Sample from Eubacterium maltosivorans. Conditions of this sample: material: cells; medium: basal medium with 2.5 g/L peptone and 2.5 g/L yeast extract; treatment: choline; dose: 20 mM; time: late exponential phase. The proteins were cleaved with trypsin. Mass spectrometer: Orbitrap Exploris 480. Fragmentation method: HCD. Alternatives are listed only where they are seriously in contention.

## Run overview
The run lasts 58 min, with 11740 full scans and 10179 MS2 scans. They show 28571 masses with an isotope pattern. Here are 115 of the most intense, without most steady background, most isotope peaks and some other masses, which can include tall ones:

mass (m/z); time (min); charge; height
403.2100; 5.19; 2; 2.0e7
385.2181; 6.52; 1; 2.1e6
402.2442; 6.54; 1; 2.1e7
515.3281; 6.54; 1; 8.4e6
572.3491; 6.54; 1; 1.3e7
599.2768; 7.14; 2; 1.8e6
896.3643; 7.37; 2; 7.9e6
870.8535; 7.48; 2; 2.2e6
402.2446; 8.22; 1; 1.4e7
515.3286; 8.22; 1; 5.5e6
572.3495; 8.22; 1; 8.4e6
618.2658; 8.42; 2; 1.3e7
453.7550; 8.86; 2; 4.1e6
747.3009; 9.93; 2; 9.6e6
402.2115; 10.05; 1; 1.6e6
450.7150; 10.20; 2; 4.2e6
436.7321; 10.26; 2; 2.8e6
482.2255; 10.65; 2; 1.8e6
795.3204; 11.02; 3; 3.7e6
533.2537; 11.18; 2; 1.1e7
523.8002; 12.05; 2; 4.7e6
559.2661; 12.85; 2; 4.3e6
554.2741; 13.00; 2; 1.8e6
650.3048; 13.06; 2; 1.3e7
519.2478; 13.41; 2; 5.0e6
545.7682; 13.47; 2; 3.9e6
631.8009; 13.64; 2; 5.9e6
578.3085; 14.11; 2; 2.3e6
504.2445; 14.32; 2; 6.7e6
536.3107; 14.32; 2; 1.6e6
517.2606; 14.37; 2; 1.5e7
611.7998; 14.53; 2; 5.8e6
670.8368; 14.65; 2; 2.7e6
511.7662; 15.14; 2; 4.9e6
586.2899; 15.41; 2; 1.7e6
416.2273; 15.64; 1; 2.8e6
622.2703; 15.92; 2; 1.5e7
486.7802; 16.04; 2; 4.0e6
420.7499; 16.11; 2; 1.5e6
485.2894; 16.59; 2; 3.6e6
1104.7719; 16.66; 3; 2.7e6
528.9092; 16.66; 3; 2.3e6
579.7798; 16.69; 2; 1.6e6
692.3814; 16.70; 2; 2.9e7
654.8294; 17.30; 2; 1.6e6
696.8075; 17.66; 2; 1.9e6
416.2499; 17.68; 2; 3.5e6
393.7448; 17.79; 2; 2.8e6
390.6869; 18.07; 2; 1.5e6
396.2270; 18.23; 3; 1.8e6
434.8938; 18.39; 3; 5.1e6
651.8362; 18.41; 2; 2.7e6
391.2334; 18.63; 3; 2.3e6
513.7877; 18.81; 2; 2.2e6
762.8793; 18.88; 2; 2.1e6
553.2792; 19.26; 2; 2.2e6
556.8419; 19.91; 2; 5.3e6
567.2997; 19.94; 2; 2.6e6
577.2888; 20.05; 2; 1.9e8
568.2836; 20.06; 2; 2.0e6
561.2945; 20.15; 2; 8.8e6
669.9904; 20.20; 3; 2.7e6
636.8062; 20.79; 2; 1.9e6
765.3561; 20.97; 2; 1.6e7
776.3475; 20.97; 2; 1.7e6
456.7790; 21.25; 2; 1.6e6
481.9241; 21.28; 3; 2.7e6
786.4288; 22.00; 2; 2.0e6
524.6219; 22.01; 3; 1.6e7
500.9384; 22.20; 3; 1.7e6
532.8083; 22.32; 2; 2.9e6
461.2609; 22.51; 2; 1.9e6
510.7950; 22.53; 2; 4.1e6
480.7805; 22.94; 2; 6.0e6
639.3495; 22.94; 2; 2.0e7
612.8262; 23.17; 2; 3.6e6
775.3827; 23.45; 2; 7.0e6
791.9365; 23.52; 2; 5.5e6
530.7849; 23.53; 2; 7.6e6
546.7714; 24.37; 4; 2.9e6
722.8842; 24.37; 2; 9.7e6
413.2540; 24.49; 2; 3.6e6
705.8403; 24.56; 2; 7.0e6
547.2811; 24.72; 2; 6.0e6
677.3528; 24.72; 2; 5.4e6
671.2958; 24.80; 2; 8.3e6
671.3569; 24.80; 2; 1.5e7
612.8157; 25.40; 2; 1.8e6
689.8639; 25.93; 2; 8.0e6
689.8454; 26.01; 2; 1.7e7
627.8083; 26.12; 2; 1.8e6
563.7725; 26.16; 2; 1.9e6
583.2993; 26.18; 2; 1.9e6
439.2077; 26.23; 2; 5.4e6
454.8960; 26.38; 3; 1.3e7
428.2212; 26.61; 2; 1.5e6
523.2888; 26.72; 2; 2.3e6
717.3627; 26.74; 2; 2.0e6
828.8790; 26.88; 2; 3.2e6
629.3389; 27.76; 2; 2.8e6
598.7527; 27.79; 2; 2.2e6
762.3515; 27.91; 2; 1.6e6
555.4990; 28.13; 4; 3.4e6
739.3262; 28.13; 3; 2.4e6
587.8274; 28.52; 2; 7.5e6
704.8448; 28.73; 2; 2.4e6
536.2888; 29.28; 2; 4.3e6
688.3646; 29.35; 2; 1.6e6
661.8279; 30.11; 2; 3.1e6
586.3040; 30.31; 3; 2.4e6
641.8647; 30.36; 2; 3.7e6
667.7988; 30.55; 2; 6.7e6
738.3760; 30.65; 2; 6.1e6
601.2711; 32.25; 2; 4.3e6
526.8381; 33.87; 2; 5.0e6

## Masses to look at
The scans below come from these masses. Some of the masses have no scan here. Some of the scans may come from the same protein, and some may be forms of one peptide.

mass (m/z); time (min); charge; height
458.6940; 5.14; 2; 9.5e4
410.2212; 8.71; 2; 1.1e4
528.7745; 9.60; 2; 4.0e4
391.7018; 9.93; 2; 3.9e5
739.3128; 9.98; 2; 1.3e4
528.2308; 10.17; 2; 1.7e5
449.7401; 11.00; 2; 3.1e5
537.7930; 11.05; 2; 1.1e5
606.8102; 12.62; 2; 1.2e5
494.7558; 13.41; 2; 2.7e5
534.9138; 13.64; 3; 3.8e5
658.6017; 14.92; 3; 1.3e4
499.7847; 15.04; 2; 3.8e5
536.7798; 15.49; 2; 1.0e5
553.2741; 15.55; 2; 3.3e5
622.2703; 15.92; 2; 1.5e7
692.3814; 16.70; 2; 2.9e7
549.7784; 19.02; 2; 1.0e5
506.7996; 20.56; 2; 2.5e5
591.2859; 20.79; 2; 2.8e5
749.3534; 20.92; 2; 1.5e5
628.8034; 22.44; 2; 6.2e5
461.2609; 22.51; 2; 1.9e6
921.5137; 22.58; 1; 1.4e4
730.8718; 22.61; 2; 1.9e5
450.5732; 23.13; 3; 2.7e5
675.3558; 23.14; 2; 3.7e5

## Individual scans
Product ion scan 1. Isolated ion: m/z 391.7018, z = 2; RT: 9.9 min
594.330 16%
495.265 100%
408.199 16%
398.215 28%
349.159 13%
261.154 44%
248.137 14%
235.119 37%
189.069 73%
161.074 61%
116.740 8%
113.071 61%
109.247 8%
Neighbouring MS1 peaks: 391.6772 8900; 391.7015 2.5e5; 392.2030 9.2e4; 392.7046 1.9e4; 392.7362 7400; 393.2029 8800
Likeliest peptide: GMVPHNK [very likely, 85%]
Assigned peaks:
- a2, 161.074
- b2, 189.069
- PH internal, 235.119
- y4++, 248.137
- y2, 261.154
- PHN internal, 349.159
- y3, 398.215
- y4, 495.265
- y5, 594.330

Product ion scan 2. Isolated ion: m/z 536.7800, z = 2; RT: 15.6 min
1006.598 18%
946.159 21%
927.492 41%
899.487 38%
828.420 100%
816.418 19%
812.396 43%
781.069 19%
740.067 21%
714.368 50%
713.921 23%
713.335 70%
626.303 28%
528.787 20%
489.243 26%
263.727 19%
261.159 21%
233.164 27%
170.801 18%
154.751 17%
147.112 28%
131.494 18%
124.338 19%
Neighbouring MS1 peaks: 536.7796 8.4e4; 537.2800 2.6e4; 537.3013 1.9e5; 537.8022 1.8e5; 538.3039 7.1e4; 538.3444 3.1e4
Likeliest peptide: IFVSHAENR [very likely, 90%]
Assigned peaks:
- a2, 233.164
- b2, 261.159
- y4, 489.243
- y5, 626.303
- y6, 713.335
- y7, 812.396

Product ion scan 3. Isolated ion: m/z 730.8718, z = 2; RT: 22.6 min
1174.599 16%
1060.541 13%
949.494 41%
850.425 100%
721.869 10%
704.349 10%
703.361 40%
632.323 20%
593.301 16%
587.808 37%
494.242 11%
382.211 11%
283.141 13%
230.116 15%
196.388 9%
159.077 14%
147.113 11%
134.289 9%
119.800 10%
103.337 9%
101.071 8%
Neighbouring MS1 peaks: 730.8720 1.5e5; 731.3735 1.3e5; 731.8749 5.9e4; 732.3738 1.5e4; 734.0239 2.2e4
Likeliest peptide: TGAGPQVFAADEAVK [near certain, 99%]
Assigned peaks:
- Imm-Q, 101.071
- y1, 147.113
- b2, 159.077
- b3, 230.116
- GPQ internal, 283.141
- b6-H2O, 494.242
- y11++, 587.808
- b7-H2O, 593.301
- y6, 632.323
- y7, 703.361
- precursor-H2O++, 721.869
- y8, 850.425
- y9, 949.494
- y10-NH3, 1060.541
- y11, 1174.599

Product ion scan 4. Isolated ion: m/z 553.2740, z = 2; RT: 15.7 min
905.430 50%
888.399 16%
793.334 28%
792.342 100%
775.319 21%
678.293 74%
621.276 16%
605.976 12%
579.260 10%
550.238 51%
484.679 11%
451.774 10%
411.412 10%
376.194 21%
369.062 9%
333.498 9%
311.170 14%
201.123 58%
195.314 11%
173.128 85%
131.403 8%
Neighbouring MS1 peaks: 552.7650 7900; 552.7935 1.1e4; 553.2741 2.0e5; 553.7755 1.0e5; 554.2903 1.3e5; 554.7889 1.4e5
Likeliest peptide: unidentified

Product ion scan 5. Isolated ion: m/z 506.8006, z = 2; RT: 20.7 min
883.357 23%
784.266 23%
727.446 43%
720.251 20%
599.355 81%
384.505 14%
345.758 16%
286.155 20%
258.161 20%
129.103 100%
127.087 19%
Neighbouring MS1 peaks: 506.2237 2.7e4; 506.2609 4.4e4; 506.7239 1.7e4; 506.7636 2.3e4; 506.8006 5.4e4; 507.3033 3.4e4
Likeliest peptide: VWKPNLQK [very likely, 90%]
Assigned peaks:
- y1-H2O, 129.103
- a2, 258.161
- b2, 286.155
- y5, 599.355
- y6, 727.446

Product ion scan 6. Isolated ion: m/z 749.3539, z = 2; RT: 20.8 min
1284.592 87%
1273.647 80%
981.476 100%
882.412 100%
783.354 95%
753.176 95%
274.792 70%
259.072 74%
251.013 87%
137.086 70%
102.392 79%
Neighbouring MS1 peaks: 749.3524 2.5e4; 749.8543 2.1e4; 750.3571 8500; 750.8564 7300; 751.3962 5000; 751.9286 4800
Likeliest peptide: ATNTEVVSC(+71.04)EFAR [long shot, 35%]
Assigned peaks:
- y6, 783.354
- y7, 882.412
- y8, 981.476

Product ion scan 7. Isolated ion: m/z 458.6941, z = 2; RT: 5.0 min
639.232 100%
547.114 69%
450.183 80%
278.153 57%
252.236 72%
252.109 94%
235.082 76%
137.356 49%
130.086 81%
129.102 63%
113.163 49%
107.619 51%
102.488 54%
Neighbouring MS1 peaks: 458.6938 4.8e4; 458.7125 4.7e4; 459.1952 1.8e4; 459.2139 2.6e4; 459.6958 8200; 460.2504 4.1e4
Likeliest peptide: NHEEEMK [toss-up, 45%]
Assigned peaks:
- y1-H2O, 129.102
- y1-NH3, 130.086
- b2-NH3, 235.082
- b2, 252.109
- y2, 278.153
- precursor-NH3++, 450.183
- b5, 639.232

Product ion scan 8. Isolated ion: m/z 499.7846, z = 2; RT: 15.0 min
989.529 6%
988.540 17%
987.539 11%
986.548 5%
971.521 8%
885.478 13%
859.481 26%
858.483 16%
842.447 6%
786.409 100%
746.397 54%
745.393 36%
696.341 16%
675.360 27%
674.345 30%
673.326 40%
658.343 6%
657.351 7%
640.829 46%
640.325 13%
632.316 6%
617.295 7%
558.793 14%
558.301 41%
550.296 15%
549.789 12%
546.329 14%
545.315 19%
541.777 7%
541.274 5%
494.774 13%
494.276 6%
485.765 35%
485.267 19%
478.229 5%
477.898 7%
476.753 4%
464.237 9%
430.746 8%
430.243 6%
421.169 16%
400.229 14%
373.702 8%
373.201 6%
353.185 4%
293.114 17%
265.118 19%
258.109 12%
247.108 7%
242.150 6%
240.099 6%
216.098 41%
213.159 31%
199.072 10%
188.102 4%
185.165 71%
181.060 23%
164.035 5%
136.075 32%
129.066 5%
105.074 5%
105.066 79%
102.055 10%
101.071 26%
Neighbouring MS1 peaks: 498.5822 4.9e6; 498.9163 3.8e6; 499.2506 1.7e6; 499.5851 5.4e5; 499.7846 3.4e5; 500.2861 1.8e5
Likeliest peptide: IVLDGTPQR [near certain, 99%]
Assigned peaks:
- Imm-Q, 101.071
- a2, 185.165
- b2, 213.159
- y3, 400.229
- y5-NH3, 541.274
- y5, 558.301
- y6, 673.326
- y7, 786.409
- y8, 885.478

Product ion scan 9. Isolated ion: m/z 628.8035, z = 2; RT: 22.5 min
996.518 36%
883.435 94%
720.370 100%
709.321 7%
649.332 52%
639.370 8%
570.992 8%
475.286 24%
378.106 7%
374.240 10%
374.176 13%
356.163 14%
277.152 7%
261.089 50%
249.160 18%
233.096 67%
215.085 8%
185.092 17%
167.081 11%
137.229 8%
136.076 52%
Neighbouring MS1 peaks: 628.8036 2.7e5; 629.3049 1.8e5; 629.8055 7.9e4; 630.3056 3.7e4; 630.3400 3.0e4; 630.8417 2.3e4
Likeliest peptide: EMLYAC(+71.04)TNIK [very likely, 90%]
Assigned peaks:
- Imm-Y, 136.076
- a2, 233.096
- LY-CO internal, 249.160
- b2, 261.089
- LY internal, 277.152
- b3-H2O, 356.163
- b3, 374.176
- y3, 374.240
- y4, 475.286
- y5, 649.332
- y6, 720.370
- y7, 883.435
- y8, 996.518

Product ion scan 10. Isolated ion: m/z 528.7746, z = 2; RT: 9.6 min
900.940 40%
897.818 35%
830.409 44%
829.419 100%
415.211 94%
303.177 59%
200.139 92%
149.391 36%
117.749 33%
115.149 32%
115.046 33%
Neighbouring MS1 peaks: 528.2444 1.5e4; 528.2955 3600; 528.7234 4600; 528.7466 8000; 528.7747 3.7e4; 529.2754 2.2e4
Likeliest peptide: NIPGEKDQR [very likely, 90%]
Assigned peaks:
- a2, 200.139
- y2, 303.177
- y7++, 415.211
- y7, 829.419

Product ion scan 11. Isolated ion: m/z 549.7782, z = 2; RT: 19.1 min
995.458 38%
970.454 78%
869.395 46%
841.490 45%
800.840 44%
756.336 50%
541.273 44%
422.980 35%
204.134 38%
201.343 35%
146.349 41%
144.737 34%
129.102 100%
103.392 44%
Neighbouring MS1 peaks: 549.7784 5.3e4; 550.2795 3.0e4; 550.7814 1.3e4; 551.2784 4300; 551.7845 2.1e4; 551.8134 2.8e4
Likeliest peptide: KTIEEMYGK [near certain, 99%]
Assigned peaks:
- y1-H2O, 129.102
- y2, 204.134
- precursor-NH3++, 541.273
- y6, 756.336
- y7, 869.395
- y8, 970.454

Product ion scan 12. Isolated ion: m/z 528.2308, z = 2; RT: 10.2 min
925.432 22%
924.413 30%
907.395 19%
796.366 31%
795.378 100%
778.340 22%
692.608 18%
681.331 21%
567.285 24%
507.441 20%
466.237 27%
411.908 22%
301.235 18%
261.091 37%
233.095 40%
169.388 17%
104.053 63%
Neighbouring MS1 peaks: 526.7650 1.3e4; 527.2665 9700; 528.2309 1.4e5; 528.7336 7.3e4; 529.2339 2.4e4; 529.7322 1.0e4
Likeliest peptide: MENNTFGSR [near certain, 99%]
Assigned peaks:
- Imm-M, 104.053
- a2, 233.095
- b2, 261.091
- y4, 466.237
- y5, 567.285
- y6, 681.331
- y7-NH3, 778.340
- y7, 795.378
- y8-NH3, 907.395
- y8, 924.413

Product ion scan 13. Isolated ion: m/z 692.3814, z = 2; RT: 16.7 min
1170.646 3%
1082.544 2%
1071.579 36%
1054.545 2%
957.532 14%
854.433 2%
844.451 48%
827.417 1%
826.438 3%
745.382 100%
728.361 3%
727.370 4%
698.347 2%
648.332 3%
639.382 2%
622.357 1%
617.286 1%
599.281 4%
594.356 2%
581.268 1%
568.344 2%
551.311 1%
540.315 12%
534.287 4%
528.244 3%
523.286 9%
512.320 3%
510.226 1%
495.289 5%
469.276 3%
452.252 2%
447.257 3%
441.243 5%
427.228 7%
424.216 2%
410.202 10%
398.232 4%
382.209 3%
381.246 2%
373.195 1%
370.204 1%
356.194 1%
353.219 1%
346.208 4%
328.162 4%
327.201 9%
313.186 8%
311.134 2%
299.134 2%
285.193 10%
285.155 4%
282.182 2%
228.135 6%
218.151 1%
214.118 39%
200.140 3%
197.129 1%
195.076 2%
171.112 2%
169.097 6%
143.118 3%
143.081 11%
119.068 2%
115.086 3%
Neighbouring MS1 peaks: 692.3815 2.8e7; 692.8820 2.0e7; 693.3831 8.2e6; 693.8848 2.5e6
Likeliest peptide: AAAVNIVPNSTGAAK [near certain, 99%]
Assigned peaks:
- a2, 115.086
- b2, 143.081
- AV-CO internal, 143.118
- AV internal, 171.112
- VP internal, 197.129
- y2-H2O, 200.140
- b3, 214.118
- y2, 218.151
- NI internal, 228.135
- AVN internal, 285.155
- a4, 285.193
- PNS internal, 299.134
- b4, 313.186
- VNI internal, 327.201
- y4, 346.208
- AAVN internal, 356.194
- y8++, 373.195
- b5-NH3, 410.202
- b5, 427.228
- y5, 447.257
- a6, 512.320
- b6-NH3, 523.286
- PNSTGA internal, 528.244
- y6, 534.287
- b6, 540.315
- b7-NH3, 622.357
- b7, 639.382
- y7, 648.332
- y8-H2O, 727.370
- y8-NH3, 728.361
- y8, 745.382
- y9-H2O, 826.438
- y9-NH3, 827.417
- y9, 844.451
- y10, 957.532
- y11-NH3, 1054.545
- y11, 1071.579
- y12, 1170.646

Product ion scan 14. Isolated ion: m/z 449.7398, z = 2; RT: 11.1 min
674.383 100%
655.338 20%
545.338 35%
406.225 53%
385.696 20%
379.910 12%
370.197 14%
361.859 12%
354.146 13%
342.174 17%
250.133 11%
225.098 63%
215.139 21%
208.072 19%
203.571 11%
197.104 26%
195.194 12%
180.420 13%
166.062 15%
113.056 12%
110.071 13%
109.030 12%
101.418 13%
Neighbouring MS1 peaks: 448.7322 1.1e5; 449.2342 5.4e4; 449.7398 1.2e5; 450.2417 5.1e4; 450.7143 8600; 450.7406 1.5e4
Likeliest peptide: SHEIERK [very likely, 95%]
Assigned peaks:
- Imm-H, 110.071
- a2, 197.104
- b2, 225.098
- y6++, 406.225
- y4, 545.338
- y5, 674.383

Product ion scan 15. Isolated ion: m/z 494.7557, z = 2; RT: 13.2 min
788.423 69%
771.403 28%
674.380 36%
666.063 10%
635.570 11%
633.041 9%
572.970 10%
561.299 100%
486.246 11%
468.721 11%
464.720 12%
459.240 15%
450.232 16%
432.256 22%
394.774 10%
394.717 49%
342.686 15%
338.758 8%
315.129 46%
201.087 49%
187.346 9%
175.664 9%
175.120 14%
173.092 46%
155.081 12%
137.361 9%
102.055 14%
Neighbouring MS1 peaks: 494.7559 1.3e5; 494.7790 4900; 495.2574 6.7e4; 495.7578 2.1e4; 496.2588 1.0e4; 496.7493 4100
Likeliest peptide: AENIEKER [near certain, 99%]
Assigned peaks:
- Imm-E, 102.055
- a2, 173.092
- y1, 175.120
- b2, 201.087
- b3, 315.129
- y6++, 394.717
- y3, 432.256
- y7-H2O++, 450.232
- y7++, 459.240
- precursor-NH3++, 486.246
- y4, 561.299
- y5, 674.380
- y6-NH3, 771.403
- y6, 788.423

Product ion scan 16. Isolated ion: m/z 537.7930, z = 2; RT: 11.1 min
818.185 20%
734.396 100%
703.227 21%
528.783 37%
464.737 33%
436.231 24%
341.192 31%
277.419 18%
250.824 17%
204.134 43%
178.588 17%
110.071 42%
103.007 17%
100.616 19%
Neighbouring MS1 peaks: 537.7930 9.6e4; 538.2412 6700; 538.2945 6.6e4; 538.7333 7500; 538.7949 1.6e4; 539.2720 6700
Likeliest peptide: RPTPPGQHGK [very likely, 90%]
Assigned peaks:
- Imm-H, 110.071
- y2, 204.134
- y3, 341.192
- b8++, 436.231
- b9++, 464.737
- precursor-H2O++, 528.783
- b7, 734.396

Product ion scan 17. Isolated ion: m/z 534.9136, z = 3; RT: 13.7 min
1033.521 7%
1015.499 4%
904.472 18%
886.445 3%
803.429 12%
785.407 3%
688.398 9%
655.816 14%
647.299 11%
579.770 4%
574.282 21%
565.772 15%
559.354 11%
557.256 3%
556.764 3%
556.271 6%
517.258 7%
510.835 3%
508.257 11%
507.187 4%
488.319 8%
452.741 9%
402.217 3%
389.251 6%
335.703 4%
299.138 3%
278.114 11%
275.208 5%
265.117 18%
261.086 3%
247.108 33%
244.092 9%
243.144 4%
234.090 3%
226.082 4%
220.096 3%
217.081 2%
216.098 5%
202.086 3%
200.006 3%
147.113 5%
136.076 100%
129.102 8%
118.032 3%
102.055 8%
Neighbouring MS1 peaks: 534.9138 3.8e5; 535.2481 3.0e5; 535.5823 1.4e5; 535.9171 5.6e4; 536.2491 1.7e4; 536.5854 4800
Likeliest peptide: EYYNETDEAVNKK [near certain, 99%]
Assigned peaks:
- a1, 102.055
- y1-H2O, 129.102
- Imm-Y, 136.076
- y1, 147.113
- NE-CO internal, 216.098
- TD internal, 217.081
- NE-H2O internal, 226.082
- NK internal, 243.144
- NE internal, 244.092
- a2, 265.117
- y2, 275.208
- YN internal, 278.114
- y3, 389.251
- y7++, 402.217
- y8++, 452.741
- y4, 488.319
- y9-H2O++, 508.257
- y9++, 517.258
- y5, 559.354
- y10-NH3++, 565.772
- y10++, 574.282
- y11-NH3++, 647.299
- y11++, 655.816
- y6, 688.398
- y7-H2O, 785.407
- y7, 803.429
- y8, 904.472
- y9-H2O, 1015.499
- y9, 1033.521

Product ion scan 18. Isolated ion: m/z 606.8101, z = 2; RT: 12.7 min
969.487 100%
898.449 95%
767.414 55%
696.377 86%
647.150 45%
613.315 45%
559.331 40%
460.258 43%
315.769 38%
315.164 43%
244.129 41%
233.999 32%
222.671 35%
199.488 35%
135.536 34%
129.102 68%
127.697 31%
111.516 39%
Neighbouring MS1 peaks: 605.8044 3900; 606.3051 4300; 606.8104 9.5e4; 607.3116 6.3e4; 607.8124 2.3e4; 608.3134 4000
Likeliest peptide: DKAMAHVNAGAK [very likely, 90%]
Assigned peaks:
- y1-H2O, 129.102
- b2, 244.129
- b3, 315.164
- y5, 460.258
- y7, 696.377
- y8, 767.414
- y9, 898.449
- y10, 969.487

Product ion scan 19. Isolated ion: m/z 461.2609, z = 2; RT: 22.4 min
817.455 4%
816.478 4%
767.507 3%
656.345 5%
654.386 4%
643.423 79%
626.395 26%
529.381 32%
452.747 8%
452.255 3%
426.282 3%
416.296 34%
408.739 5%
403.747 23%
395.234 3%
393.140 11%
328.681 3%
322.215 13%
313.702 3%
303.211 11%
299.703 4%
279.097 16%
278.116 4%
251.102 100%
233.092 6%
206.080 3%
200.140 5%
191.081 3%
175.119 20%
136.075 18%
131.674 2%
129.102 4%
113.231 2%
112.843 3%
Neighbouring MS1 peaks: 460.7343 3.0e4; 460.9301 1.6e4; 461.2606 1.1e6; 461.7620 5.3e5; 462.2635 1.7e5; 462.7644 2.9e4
Likeliest peptide: DYNLLKR [near certain, 99%]
Assigned peaks:
- Imm-Y, 136.075
- y1, 175.119
- a2, 251.102
- b2, 279.097
- y2, 303.211
- y5-NH3++, 313.702
- y5++, 322.215
- b3, 393.140
- y6-NH3++, 395.234
- y6++, 403.747
- y3, 416.296
- precursor-H2O++, 452.255
- precursor-NH3++, 452.747
- y4, 529.381
- y5-NH3, 626.395
- y5, 643.423

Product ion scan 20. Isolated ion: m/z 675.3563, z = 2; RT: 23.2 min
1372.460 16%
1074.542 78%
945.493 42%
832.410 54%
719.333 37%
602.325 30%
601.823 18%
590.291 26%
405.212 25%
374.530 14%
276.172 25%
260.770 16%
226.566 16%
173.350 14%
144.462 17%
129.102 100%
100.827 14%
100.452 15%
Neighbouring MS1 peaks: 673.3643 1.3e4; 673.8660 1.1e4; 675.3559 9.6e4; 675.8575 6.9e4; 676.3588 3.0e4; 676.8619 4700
Likeliest peptide: FKEILEATENR [near certain, 99%]
Assigned peaks:
- b2, 276.172
- b3, 405.212
- y5, 590.291
- y10++, 601.823
- y6, 719.333
- y7, 832.410
- y8, 945.493
- y9, 1074.542

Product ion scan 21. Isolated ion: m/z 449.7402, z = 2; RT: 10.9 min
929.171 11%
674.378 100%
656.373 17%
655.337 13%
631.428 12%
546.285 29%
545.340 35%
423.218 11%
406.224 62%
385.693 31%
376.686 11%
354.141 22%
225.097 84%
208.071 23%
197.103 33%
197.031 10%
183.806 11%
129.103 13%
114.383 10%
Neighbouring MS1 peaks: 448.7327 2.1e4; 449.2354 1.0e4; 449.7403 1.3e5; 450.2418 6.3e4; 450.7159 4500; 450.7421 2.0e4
The same precursor as scan 14 and at about the same time. Recurring here: scan 14's b2, y4, y5 and y6++.
Likeliest peptide: SHEIERK [near certain, 98%]
Assigned peaks:
- y1-H2O, 129.103
- a2, 197.103
- b2, 225.097
- b3, 354.141
- b6++, 376.686
- y6++, 406.224
- y4, 545.340
- y5-H2O, 656.373
- y5, 674.378

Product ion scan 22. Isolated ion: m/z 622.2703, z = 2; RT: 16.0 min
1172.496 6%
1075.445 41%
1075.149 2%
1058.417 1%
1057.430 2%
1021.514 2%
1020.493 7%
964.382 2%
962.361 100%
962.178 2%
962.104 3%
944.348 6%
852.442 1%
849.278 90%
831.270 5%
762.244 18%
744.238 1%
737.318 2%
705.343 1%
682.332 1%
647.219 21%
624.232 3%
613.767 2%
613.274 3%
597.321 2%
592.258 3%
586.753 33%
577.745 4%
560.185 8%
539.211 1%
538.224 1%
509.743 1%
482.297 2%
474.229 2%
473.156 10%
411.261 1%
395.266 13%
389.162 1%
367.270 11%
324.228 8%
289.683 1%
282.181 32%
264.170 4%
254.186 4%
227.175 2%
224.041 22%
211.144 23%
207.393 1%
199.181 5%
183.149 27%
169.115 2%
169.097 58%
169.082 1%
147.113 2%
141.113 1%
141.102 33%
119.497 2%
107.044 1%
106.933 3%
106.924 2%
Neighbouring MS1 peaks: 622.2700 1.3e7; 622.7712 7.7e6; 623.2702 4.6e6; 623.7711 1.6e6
Likeliest peptide: no peptide assigned

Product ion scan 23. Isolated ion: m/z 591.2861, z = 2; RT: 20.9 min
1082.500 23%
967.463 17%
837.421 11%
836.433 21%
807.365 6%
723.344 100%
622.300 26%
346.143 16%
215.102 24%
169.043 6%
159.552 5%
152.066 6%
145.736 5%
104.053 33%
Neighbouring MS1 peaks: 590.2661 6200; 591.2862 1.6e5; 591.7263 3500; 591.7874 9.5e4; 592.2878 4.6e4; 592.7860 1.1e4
Likeliest peptide: VDMITMQSTR [near certain, 99%]
Assigned peaks:
- Imm-M, 104.053
- b2, 215.102
- b3, 346.143
- y5, 622.300
- y6, 723.344
- y7, 836.433
- y8, 967.463
- y9, 1082.500

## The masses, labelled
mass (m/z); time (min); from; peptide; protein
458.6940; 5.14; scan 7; NHEEEMK (only a guess); KRT10 of Homo sapiens (or a close relative), a contaminant, if the peptide is right
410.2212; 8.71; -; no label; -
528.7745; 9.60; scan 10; NIPGEKDQR; Phosphoribosylformylglycinamidine synthase (A0A4P9C7C1)
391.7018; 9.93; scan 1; GMVPHNK; rplM
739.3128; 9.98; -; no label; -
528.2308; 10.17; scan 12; MENNTFGSR; Helix-turn-helix domain-containing protein (A0A4P9CC36)
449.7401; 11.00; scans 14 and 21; SHEIERK; rplM
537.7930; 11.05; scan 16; RPTPPGQHGK; rpsD
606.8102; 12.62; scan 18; DKAMAHVNAGAK; gap
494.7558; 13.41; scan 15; AENIEKER; Rubrerythrin family protein (A0A4P9C8N2)
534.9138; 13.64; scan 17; EYYNETDEAVNKK; tpiA
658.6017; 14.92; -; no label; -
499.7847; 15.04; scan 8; IVLDGTPQR; rpmB
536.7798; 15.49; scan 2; IFVSHAENR; Phage major capsid protein (A0A4P9C6I5)
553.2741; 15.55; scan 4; no label; -
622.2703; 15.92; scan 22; no label; -
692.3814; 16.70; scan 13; AAAVNIVPNSTGAAK; gap
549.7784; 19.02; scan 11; KTIEEMYGK; tpiA
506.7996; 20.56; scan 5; VWKPNLQK; rpmB
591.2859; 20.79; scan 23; VDMITMQSTR; Phage major capsid protein (A0A4P9C6I5)
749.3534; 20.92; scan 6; ATNTEVVSC(+71.04)EFAR (only a guess); Propanediol utilization microcompartment protein PduB (A0A4P9C8C6), if the peptide is right
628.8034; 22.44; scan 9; EMLYAC(+71.04)TNIK; short-chain-enoyl-CoA hydratase (A0A4P9CAJ7)
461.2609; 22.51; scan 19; DYNLLKR; fhs
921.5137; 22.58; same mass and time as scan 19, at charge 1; DYNLLKR; fhs
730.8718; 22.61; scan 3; TGAGPQVFAADEAVK; Propanediol utilization microcompartment protein PduB (A0A4P9C8C6)
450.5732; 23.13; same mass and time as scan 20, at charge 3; FKEILEATENR; rpsD
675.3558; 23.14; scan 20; FKEILEATENR; rpsD

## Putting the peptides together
- Scans 1, 14 and 21: 2 peptides of Large ribosomal subunit protein uL13 (rplM, A0A4V1GM15). These scans cover residues 11-17 and 110-116 of its 145 residues.
- Scans 2 and 23: 2 peptides of Phage major capsid protein (CPZ25_007030, A0A4P9C6I5). These scans cover residues 46-55 and 208-216 of its 313 residues.
- Scans 5 and 8: 2 peptides of Large ribosomal subunit protein bL28 (rpmB, A0A4P9C6C1). These scans cover residues 28-35 and 38-46 of its 62 residues.
- Scans 11 and 17: 2 peptides of Triosephosphate isomerase (tpiA, A0A4P9CB37). These scans cover residues 100-112 and 190-198 of its 246 residues.
- Scans 13 and 18: 2 peptides of Glyceraldehyde-3-phosphate dehydrogenase (gap, A0A4P9CD46). These scans cover residues 106-117 and 203-217 of its 337 residues.
- Scans 16 and 20: 2 peptides of Small ribosomal subunit protein uS4 (rpsD, A0A4P9CAH6). These scans cover residues 37-46 and 158-168 of its 209 residues.